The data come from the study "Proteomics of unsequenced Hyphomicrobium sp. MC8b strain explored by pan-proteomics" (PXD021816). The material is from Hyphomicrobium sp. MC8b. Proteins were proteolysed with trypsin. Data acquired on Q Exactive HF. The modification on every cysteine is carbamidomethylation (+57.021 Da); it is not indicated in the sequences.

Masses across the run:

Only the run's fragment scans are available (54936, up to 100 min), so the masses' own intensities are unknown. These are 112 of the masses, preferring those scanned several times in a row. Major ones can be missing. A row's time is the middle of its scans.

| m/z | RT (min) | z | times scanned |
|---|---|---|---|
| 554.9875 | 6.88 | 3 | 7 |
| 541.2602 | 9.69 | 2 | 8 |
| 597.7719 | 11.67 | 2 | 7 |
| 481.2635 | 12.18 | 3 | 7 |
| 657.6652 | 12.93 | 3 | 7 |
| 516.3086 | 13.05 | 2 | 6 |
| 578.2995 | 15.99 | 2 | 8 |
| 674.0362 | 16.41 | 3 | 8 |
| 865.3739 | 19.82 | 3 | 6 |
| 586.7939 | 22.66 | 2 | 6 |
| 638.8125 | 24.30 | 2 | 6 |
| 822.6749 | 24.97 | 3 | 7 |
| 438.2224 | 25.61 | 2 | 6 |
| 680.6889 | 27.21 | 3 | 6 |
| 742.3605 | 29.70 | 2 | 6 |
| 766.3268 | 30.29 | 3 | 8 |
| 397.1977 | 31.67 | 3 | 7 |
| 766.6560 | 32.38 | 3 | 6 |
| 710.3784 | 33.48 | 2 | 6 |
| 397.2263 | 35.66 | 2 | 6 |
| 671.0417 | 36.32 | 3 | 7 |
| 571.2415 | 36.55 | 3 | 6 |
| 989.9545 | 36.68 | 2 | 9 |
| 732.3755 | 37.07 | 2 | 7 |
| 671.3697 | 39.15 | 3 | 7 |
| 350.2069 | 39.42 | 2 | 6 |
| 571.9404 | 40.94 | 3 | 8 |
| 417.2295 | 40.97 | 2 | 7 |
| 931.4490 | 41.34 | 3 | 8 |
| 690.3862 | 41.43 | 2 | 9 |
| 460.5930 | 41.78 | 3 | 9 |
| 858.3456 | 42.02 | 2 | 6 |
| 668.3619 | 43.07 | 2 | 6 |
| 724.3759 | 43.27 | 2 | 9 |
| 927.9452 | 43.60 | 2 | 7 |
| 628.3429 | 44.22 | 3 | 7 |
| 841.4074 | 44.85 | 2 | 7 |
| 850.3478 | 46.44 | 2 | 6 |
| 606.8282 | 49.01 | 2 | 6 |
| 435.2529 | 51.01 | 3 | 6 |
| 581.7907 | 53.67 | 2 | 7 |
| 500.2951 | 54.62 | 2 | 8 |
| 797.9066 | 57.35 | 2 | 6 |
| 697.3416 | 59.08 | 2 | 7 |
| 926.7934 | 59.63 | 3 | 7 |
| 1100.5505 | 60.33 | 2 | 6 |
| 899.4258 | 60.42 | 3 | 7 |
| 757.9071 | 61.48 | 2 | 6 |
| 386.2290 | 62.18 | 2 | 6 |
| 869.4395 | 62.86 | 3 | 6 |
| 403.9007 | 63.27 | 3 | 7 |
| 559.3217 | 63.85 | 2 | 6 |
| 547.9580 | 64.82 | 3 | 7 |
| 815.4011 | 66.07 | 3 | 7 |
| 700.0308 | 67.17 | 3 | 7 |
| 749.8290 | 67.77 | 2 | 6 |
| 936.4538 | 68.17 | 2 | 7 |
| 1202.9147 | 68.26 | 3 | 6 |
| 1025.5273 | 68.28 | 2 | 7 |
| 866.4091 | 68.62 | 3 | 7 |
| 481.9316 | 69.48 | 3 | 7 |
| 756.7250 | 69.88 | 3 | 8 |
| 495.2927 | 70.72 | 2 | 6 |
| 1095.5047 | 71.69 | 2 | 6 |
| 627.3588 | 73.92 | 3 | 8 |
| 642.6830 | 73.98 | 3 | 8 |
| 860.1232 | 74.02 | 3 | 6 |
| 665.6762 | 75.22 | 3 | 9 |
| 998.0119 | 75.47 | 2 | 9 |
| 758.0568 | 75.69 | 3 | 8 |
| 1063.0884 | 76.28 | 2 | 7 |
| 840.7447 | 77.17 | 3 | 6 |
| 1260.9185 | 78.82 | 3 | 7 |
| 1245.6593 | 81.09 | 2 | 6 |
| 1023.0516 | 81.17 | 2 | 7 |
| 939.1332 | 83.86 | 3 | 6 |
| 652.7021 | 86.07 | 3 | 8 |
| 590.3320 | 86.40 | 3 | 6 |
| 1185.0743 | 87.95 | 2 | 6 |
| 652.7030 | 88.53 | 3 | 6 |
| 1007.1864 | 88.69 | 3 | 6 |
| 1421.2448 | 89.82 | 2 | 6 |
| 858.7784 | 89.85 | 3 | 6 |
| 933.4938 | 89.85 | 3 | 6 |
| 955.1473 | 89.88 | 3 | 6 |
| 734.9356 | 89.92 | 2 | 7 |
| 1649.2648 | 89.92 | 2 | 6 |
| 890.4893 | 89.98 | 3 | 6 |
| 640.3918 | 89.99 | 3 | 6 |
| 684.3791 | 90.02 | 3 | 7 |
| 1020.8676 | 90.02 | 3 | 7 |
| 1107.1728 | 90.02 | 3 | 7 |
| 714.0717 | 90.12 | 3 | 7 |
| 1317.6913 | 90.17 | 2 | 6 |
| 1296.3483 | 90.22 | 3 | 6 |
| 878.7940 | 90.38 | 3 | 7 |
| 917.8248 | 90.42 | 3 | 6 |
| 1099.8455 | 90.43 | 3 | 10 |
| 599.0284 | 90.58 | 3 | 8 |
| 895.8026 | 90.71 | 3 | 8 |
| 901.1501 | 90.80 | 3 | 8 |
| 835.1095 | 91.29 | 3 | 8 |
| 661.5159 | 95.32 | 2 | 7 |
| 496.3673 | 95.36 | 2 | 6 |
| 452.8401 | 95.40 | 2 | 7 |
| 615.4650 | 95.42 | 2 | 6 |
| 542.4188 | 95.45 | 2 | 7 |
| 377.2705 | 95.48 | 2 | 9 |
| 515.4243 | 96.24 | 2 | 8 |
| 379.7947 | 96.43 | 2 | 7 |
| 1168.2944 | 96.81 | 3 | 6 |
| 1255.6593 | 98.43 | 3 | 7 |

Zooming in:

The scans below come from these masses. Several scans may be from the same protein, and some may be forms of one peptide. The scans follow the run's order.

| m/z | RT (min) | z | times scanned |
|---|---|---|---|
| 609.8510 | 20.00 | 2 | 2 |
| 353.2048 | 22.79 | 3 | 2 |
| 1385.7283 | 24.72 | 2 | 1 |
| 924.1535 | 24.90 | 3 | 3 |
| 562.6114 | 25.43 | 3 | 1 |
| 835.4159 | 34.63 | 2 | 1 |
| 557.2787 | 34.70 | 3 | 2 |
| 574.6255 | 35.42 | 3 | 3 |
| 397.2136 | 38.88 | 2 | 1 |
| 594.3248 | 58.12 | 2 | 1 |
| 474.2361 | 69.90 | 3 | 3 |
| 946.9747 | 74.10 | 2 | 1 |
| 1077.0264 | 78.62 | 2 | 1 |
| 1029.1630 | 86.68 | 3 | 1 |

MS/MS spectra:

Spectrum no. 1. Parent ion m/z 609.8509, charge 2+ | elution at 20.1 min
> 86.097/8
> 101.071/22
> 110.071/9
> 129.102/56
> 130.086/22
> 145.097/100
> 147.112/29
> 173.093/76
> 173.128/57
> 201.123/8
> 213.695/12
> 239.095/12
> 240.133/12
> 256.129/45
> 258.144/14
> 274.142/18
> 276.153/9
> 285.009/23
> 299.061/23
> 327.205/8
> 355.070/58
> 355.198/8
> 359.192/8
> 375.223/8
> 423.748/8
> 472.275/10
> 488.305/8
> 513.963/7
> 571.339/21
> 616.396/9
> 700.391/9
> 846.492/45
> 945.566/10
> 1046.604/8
Peak identities: none
Candidate sequences: unidentified

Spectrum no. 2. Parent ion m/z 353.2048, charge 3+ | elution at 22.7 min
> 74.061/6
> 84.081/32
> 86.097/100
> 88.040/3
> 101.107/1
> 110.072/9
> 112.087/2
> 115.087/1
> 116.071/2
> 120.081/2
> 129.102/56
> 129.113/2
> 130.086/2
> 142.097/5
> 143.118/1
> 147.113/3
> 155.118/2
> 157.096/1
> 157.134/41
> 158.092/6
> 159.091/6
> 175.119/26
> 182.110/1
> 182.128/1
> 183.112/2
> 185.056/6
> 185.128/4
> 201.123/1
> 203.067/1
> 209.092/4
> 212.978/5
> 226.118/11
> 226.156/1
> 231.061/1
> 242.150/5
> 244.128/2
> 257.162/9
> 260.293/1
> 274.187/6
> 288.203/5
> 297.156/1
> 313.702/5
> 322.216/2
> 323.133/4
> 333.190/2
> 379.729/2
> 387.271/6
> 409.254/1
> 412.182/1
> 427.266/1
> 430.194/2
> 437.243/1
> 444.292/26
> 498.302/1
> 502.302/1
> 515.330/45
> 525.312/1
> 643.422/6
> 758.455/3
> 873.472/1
Peak identities: 147.113: y1+ +K, 74.061: y1++, 643.422: y5+, 322.216: y5++, 758.455: y6+ +D, 379.729: y6++, 873.472: y7+ +D, 437.243: y7++, 185.128: b2+ +AL, 129.102: y1-H2O+, 130.086: y1-NH3+, 313.702: y5-NH3++, 157.134: a2+, 84.081: Imm-K-NH3, 86.097: Imm-L/I, 88.040: Imm-D, 101.107: Imm-K, 112.087: Imm-R-NH3, 129.113: Imm-R
Candidate sequences:
1. ALDDVRQLK	strong, 90%

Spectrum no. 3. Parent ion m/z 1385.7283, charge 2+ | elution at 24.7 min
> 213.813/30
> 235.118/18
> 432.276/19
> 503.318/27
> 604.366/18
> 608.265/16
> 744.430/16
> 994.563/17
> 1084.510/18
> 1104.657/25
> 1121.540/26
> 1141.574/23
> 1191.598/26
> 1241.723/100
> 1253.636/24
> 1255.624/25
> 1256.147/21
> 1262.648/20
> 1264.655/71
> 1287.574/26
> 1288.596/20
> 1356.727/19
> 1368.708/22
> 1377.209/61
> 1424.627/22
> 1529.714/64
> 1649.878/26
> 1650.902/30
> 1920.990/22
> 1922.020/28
Peak identities: 432.276: y4+, 503.318: y5+ +A, 604.366: y6+ +T, 1104.657: y11+, 1241.723: y12+ +H, 1356.727: y13+ +D, 1649.878: y16+ +GHV, 1264.655: y24++, 1121.540: b10+, 1529.714: b14+, 1255.624: y24-H2O++, 1256.147: y24-NH3++, 1253.636: b24-NH3++, 1377.209: precursor-NH3++, 235.118: int. PH
Candidate sequences:
1. NKPHCNVGTIGHVDHGKTTLTAALTK	strong, 90%

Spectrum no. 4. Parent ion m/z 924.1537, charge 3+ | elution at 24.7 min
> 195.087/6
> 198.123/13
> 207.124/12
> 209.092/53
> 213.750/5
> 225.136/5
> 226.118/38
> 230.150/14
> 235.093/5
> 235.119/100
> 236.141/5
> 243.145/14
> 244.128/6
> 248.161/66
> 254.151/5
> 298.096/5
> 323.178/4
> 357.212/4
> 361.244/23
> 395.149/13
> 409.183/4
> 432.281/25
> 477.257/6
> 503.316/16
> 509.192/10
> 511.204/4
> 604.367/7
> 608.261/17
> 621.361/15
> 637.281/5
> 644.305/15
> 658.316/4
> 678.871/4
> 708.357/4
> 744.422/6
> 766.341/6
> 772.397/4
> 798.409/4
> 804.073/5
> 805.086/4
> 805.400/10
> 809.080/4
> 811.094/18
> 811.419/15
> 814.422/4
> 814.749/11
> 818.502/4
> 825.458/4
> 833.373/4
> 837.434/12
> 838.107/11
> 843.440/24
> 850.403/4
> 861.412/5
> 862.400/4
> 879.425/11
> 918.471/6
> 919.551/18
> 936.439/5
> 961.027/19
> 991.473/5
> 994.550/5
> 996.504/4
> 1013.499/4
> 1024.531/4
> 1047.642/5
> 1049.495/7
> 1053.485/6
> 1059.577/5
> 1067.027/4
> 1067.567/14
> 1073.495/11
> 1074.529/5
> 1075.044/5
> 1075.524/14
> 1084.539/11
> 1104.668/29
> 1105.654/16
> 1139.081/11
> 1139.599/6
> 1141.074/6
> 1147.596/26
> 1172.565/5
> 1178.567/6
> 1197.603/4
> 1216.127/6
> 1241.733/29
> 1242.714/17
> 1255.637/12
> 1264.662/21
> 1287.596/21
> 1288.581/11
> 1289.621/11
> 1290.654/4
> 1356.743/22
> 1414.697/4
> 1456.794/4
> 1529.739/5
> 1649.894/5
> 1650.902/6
Same neutral mass as scan 3, in a different charge state and at about the same time. Shared peaks include that scan's y4+, y5+, y6+, y11+, y12+, y13+, y16+ and y24++.
Peak identities: 248.161: y2+ +TK, 361.244: y3+ +L, 432.281: y4+ +A, 503.316: y5+ +A, 604.367: y6+ +T, 818.502: y8+ +TL, 919.551: y9+ +T, 1047.642: y10+ +K, 1104.668: y11+ +G, 1241.733: y12+ +H, 621.361: y12++, 1356.743: y13+ +D, 678.871: y13++, 1649.894: y16+ +GHV, 825.458: y16++, 961.027: y19++ +GTI, 1067.567: y21++ +NV, 1147.596: y22++ +C, 1216.127: y23++ +H, 1264.662: y24++ +P, 843.440: y24+++, 243.145: b2+ +NK, 477.257: b4+ +PH, 637.281: b5+ +C, 850.403: b7+ +NV, 1178.567: b11+, 658.316: b12++ +H, 1414.697: b13+ +V, 1529.739: b14+ +D, 862.400: b16++ +HG, 230.150: y2-H2O+, 1139.081: y22-NH3++, 1255.637: y24-H2O++, 225.136: b2-H2O+, 226.118: b2-NH3+, 833.373: b7-NH3+, 1075.044: b20-H2O++, 1075.524: b20-NH3++, 918.471: precursor-NH3+++, 195.087: int. GH, 207.124: int. PH-CO, 235.119: int. PH, 244.128: int. TAA, 298.096: int. HC, 357.212: int. LTAA, 395.149: int. PHC, 409.183: int. GHVD, 509.192: int. PHCN, 511.204: int. HCNV, 608.261: int. PHCNV, 1650.902: y16+ isotope
Candidate sequences:
1. NKPHCNVGTIGHVDHGKTTLTAALTK	very strong, 99%

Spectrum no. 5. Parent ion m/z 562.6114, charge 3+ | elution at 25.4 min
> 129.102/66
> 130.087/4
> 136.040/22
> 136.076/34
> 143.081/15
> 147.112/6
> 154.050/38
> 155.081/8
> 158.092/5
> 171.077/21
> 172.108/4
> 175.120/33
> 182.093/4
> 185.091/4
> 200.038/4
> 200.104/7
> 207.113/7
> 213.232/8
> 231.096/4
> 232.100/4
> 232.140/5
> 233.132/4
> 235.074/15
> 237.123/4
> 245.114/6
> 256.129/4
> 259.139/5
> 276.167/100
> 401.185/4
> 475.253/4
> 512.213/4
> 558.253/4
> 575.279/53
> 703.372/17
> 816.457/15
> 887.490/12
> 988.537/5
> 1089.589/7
Peak identities: 175.120: y1+ +R, 276.167: y2+ +T, 575.279: y5+ +PSD, 703.372: y6+ +K, 816.457: y7+ +I, 887.490: y8+ +A, 988.537: y9+ +T, 1089.589: y10+ +T, 235.074: b2+ +SM[Oxidation], 158.092: y1-NH3+, 259.139: y2-NH3+, 558.253: y5-NH3+, 171.077: b2-CH4SO+, 172.108: int. QA-CO, 185.091: int. PS, 200.104: int. QA, 136.076: Imm-Y
Candidate sequences:
1. SM[Oxidation]QAYTTAIKPSDTR	very strong, 99%

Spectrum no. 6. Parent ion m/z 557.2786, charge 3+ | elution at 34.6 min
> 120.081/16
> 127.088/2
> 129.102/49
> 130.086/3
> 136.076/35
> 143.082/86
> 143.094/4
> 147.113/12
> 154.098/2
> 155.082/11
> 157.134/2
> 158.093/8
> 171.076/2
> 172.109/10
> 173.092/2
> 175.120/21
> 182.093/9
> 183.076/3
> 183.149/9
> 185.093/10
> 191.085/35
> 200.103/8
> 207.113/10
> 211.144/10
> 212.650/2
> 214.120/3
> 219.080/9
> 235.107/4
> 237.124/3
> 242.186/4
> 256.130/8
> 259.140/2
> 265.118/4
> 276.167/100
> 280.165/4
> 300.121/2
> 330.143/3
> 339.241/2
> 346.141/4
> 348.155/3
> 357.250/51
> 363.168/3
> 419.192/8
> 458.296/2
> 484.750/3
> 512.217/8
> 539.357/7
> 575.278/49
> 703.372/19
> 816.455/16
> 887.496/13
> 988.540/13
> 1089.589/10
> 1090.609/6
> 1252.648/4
Against scan 5, the neutral mass is about 16.00 Da lighter. Recurring here: that scan's y1+, y2+, y5+, y6+, y7+, y8+, y9+ and y10+. Moved by the same mass: that scan's b2+ to 219.080.
Peak identities: 175.120: y1+ +R, 276.167: y2+ +T, 575.278: y5+ +PSD, 703.372: y6+ +K, 816.455: y7+ +I, 887.496: y8+ +A, 988.540: y9+ +T, 1089.589: y10+ +T, 1252.648: y11+ +Y, 219.080: b2+ +SM, 158.093: y1-NH3+, 259.140: y2-NH3+, 191.085: a2+, 155.082: int. TA-H2O, 172.109: int. QA-CO, 173.092: int. TA, 185.093: int. PS, 200.103: int. QA, 207.113: int. AY-CO, 235.107: int. AY, 237.124: int. YT-CO, 242.186: int. IK, 265.118: int. YT, 300.121: int. PSD, 339.241: int. IKP, 363.168: int. QAY, 136.076: Imm-Y
Candidate sequences:
1. SMQAYTTAIKPSDTR	very strong, 99%

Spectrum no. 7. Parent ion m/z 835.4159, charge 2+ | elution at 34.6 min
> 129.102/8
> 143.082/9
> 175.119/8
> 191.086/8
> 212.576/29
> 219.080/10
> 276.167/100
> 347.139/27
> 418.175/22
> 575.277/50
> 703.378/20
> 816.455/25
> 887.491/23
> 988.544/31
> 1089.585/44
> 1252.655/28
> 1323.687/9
The same neutral mass as scan 6, in a different charge state and at about the same time. Shared peaks include that scan's y2+, y5+, y6+, y7+, y8+, y9+, y10+ and y11+.
Peak identities: 175.119: y1+ +R, 276.167: y2+ +T, 575.277: y5+ +PSD, 703.378: y6+ +K, 816.455: y7+ +I, 887.491: y8+ +A, 988.544: y9+ +T, 1089.585: y10+ +T, 1252.655: y11+ +Y, 1323.687: y12+ +A, 219.080: b2+ +SM, 347.139: b3+ +Q, 418.175: b4+ +A, 191.086: a2+
Candidate sequences:
1. SMQAYTTAIKPSDTR	very strong, 99%

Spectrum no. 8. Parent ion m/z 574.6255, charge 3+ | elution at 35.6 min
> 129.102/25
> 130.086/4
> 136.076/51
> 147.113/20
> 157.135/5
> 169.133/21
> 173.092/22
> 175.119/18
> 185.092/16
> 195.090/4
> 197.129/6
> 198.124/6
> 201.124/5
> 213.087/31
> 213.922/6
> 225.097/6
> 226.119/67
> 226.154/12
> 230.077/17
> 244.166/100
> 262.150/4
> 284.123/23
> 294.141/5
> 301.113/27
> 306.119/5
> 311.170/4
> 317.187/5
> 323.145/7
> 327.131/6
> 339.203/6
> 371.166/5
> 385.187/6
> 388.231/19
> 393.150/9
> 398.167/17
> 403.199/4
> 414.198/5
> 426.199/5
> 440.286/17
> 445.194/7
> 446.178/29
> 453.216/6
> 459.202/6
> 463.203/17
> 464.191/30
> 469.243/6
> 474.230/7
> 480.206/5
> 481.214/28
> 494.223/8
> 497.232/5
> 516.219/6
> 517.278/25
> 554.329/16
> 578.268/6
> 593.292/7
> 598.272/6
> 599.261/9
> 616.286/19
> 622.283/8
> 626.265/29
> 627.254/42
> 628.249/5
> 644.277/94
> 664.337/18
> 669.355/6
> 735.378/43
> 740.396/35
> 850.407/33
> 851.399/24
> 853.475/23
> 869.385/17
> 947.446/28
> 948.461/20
Peak identities: 147.113: y1+ +K, 244.166: y2+ +P, 440.286: y4+ +PV, 554.329: y5+ +N, 669.355: y6+ +D, 740.396: y7+ +A, 853.475: y8+ +I, 323.145: b3+ +QGH, 481.214: b5+ +SA, 644.277: b6+ +Y, 371.166: b7++ +P, 869.385: b8+ +Q, 129.102: y1-H2O+, 130.086: y1-NH3+, 226.154: y2-H2O+, 306.119: b3-NH3+, 393.150: b4-NH3+, 463.203: b5-H2O+, 464.191: b5-NH3+, 626.265: b6-H2O+, 627.254: b6-NH3+, 453.216: a5+, 616.286: a6+, 169.133: int. PV-CO, 197.129: int. PV, 198.124: int. PQ-CO, 225.097: int. HS, 226.119: int. PQ, 230.077: int. DN, 301.113: int. ADN, 311.170: int. NPV, 327.131: int. DNP, 339.203: int. PQI, 398.167: int. ADNP, 414.198: int. IADN, 426.199: int. DNPV, 136.076: Imm-Y
Candidate sequences:
1. QGHSAYPQIADNPVPK	moderate, 65%
2. QGHSAYPQLADNPVPK	very weak, 35%
Mass alone cannot separate the I and L versions.

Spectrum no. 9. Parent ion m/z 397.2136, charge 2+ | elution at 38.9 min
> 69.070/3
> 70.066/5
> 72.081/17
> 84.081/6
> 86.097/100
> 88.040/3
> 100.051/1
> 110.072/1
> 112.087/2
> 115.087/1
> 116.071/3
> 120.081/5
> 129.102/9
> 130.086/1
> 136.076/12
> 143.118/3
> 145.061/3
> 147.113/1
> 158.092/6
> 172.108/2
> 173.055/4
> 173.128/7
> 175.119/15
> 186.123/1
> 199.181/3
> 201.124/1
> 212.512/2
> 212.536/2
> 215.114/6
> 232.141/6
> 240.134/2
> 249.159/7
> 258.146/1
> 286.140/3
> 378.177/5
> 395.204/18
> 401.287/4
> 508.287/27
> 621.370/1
Peak identities: 175.119: y1+ +R, 232.141: y2+ +G, 395.204: y3+ +Y, 508.287: y4+ +L, 621.370: y5+ +I, 173.055: b2+ +DG, 286.140: b3+ +I, 158.092: y1-NH3+, 215.114: y2-NH3+, 378.177: y3-NH3+, 88.040: a1+, 145.061: a2+, 258.146: a3+, 86.097: Imm-L/I, 112.087: Imm-R-NH3, 136.076: Imm-Y
Candidate sequences:
1. DGILYGR	very strong, 99%

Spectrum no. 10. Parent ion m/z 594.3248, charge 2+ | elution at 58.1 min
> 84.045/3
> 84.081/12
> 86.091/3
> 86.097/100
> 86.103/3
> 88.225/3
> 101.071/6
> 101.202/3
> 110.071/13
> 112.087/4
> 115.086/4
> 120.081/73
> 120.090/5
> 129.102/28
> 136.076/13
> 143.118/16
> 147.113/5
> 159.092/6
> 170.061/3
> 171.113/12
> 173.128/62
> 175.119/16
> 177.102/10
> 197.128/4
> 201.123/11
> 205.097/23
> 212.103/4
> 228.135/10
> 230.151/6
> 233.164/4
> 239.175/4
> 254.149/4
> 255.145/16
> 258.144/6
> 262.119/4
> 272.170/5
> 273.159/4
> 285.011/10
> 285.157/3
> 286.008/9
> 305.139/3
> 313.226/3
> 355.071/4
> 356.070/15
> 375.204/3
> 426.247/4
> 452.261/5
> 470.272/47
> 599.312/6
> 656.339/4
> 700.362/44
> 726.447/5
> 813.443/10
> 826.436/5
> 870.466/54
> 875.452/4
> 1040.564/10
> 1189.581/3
Peak identities: 175.119: y1+ +R, 272.170: y2+ +P, 470.272: y4+ +PT, 599.312: y5+ +E, 700.362: y6+ +T, 813.443: y7+ +L, 870.466: y8+ +G, 1040.564: y10+ +GL, 205.097: b2+ +FG, 375.204: b4+ +LG, 255.145: y2-NH3+, 452.261: y4-H2O+, 177.102: a2+, 143.118: int. GL-CO, 171.113: int. GL, 228.135: int. GLG, 84.045: Imm-E-H2O, 86.097: Imm-L/I, 112.087: Imm-R-NH3, 120.081: Imm-F
Candidate sequences:
1. FGLGLTEPTPR	very strong, 99%

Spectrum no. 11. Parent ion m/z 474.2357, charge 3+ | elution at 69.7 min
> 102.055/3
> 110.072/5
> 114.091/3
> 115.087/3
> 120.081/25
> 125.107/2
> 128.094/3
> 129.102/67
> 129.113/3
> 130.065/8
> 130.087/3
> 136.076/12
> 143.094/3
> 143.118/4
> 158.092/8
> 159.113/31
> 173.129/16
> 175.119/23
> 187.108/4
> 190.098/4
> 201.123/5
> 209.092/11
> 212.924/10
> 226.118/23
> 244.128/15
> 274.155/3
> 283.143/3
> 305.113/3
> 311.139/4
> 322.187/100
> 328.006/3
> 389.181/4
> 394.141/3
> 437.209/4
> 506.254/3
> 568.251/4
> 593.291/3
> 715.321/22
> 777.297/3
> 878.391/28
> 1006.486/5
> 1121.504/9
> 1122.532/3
Peak identities: none
Candidate sequences: unknown

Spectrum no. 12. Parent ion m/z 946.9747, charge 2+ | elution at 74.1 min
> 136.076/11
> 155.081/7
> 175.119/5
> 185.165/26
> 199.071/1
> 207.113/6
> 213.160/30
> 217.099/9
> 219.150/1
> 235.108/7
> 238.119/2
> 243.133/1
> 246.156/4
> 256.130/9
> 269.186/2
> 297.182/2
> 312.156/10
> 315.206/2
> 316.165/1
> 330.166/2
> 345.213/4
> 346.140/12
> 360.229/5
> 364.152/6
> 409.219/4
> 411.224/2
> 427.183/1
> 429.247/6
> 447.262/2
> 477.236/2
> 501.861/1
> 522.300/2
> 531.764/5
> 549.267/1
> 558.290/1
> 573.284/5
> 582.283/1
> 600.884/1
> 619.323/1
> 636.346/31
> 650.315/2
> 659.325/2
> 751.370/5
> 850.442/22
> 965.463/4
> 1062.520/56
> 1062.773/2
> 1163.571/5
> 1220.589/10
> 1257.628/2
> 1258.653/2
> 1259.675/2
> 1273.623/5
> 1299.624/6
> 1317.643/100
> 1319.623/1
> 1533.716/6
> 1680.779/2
Peak identities: 175.119: y1+ +R, 246.156: y2+ +A, 409.219: y3+ +Y, 522.300: y4+ +L, 636.346: y5+ +N, 751.370: y6+ +D, 850.442: y7+ +V, 965.463: y8+ +D, 1062.520: y9+ +P, 531.764: y9++, 1163.571: y10+ +T, 582.283: y10++, 1220.589: y11+ +G, 1317.643: y12+ +P, 659.325: y12++, 1533.716: y14+ +SE, 1680.779: y15+ +F, 213.160: b2+ +LV, 360.229: b3+ +F, 447.262: b4+ +S, 619.323: y5-NH3+, 573.284: y10-H2O++, 1299.624: y12-H2O+, 650.315: y12-H2O++, 429.247: b4-H2O+, 558.290: b5-H2O+, 185.165: a2+, 155.081: int. PG, 207.113: int. FS-CO, 217.099: int. FS-H2O, 235.108: int. FS, 238.119: int. PGT-H2O, 256.130: int. PGT, 312.156: int. PDV, 346.140: int. FSE-H2O, 364.152: int. FSE, 427.183: int. PDVD, 136.076: Imm-Y
Candidate sequences:
1. LVFSEPGTPDVDNLYAR	very strong, 99%

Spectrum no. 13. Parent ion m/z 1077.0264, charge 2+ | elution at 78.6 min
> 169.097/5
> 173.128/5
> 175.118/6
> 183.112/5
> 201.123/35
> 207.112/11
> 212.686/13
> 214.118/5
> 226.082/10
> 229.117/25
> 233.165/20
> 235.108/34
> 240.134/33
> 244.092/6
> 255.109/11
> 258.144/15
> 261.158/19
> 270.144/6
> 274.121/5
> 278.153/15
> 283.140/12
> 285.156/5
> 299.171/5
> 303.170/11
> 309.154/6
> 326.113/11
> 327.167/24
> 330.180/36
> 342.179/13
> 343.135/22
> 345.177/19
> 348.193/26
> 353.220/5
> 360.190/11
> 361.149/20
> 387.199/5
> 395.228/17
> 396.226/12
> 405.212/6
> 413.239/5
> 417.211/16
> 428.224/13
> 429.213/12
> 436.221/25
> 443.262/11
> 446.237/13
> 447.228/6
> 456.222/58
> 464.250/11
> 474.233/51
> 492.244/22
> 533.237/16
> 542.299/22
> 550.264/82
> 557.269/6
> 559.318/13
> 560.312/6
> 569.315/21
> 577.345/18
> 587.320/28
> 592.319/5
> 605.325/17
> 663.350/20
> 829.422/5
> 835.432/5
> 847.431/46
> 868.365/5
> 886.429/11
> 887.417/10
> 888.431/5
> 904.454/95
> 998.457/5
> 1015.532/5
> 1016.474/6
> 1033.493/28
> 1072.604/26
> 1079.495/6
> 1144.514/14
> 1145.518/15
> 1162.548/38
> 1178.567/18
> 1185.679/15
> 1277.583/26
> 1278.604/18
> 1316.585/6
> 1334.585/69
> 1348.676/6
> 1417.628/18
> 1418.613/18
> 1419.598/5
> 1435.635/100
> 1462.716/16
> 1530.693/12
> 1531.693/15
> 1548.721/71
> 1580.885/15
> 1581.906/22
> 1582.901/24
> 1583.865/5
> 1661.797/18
Peak identities: 278.153: y2+ +MK, 436.221: y4+ +GT, 550.264: y5+ +N, 663.350: y6+ +I, 847.431: y8+ +PS, 904.454: y9+ +G, 1033.493: y10+ +E, 1162.548: y11+ +E, 1334.585: y13+ +GD, 1435.635: y14+ +T, 1548.721: y15+ +I, 1661.797: y16+ +I, 258.144: b3+ +GSL, 345.177: b4+ +S, 492.244: b5+ +F, 605.325: b6+ +I, 533.237: y5-NH3+, 829.422: y8-H2O+, 887.417: y9-NH3+, 1016.474: y10-NH3+, 1144.514: y11-H2O+, 1145.518: y11-NH3+, 1316.585: y13-H2O+, 1417.628: y14-H2O+, 1418.613: y14-NH3+, 1530.693: y15-H2O+, 1531.693: y15-NH3+, 240.134: b3-H2O+, 327.167: b4-H2O+, 474.233: b5-H2O+, 587.320: b6-H2O+, 464.250: a5+, 173.128: int. SL-CO, 183.112: int. SL-H2O, 201.123: int. SL, 207.112: int. SF-CO, 233.165: int. FI-CO, 235.108: int. SF, 261.158: int. FI, 285.156: int. ING, 330.180: int. LSF-H2O, 348.193: int. LSF
Candidate sequences:
1. GSLSFIITGDEEGPSINGTMK	moderate, 65%
2. GSLSFLITGDEEGPSINGTMK	very weak, 35%
Mass alone cannot separate the I and L versions.

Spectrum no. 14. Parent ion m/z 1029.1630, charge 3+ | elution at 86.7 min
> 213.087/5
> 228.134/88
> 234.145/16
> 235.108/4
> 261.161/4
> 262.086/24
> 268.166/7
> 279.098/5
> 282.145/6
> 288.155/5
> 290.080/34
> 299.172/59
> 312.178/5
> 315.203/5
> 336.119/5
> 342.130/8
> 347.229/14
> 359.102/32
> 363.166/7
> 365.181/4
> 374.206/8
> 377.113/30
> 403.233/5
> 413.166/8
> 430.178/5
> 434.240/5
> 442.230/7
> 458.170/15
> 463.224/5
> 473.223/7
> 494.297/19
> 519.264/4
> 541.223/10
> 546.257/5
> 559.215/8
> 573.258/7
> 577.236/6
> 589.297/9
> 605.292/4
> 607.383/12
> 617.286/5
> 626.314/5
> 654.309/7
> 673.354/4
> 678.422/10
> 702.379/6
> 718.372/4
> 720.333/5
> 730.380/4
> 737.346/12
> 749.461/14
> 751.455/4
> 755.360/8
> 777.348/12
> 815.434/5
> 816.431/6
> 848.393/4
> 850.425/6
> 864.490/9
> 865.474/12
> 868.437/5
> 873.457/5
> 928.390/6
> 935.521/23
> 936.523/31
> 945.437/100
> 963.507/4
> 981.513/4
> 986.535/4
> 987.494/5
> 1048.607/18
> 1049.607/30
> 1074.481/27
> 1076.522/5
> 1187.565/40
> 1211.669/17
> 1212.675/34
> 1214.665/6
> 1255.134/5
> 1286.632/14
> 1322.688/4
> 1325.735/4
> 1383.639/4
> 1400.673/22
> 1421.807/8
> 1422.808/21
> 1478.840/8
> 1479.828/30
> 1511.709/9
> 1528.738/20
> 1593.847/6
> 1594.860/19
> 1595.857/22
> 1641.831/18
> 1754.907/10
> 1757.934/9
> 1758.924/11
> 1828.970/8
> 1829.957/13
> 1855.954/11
Peak identities: 312.178: y2+ +HR, 573.258: y4+ +TC, 720.333: y5+ +F, 777.348: y6+ +G, 848.393: y7+ +A, 945.437: y8+ +P, 473.223: y8++, 1074.481: y9+ +E, 1187.565: y10+ +L, 1286.632: y11+ +V, 1400.673: y12+ +N, 1528.738: y13+ +Q, 1641.831: y14+ +L, 1754.907: y15+ +L, 1855.954: y16+ +T, 1255.134: y23++, 290.080: b2+ +CE, 377.113: b3+ +S, 577.236: b5+ +VT, 1383.639: y12-NH3+, 1511.709: y13-NH3+, 359.102: b3-H2O+, 458.170: b4-H2O+, 559.215: b5-H2O+, 262.086: a2+, 288.155: int. SVT, 342.130: int. PDE, 413.166: int. PDEA, 541.223: int. PDEAGA
Candidate sequences:
1. CESVTPDEAGALTLLQNVLEPAGFTCHR	very strong, 99%

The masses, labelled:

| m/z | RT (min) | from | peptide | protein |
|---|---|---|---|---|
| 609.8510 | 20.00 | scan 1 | not assigned | - |
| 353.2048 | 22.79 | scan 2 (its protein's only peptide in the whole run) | ALDDVRQLK | Cyclophilin TM1367-like domain-containing protein (A0A1I7NWS3) (rests on one peptide) |
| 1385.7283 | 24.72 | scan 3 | NKPHCNVGTIGHVDHGKTTLTAALTK | - |
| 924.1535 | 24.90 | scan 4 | NKPHCNVGTIGHVDHGKTTLTAALTK | - |
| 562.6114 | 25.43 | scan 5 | SM[Oxidation]QAYTTAIKPSDTR | - |
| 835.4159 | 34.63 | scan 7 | SMQAYTTAIKPSDTR | - |
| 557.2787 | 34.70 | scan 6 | SMQAYTTAIKPSDTR | - |
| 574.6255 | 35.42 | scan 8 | QGHSAYPQIADNPVPK (I or L uncertain) | dapE |
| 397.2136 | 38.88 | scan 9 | DGILYGR | dapE |
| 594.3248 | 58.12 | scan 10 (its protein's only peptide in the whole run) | FGLGLTEPTPR | Chemotaxis protein CheW (N0BAU6) (rests on one peptide) |
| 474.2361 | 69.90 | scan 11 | not assigned | - |
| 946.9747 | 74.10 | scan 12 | LVFSEPGTPDVDNLYAR | dapE |
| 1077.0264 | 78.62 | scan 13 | GSLSFIITGDEEGPSINGTMK (I or L uncertain) | dapE |
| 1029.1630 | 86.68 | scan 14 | CESVTPDEAGALTLLQNVLEPAGFTCHR | dapE |

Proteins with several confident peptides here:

- Scans 8, 9, 12, 13 and 14: 5 peptides of Succinyl-diaminopimelate desuccinylase (dapE, A0A1I7MTI3, Hyphomicrobium facile). These scans cover residues 18-62, 98-104, 133-153 and 201-216 of its 390 residues.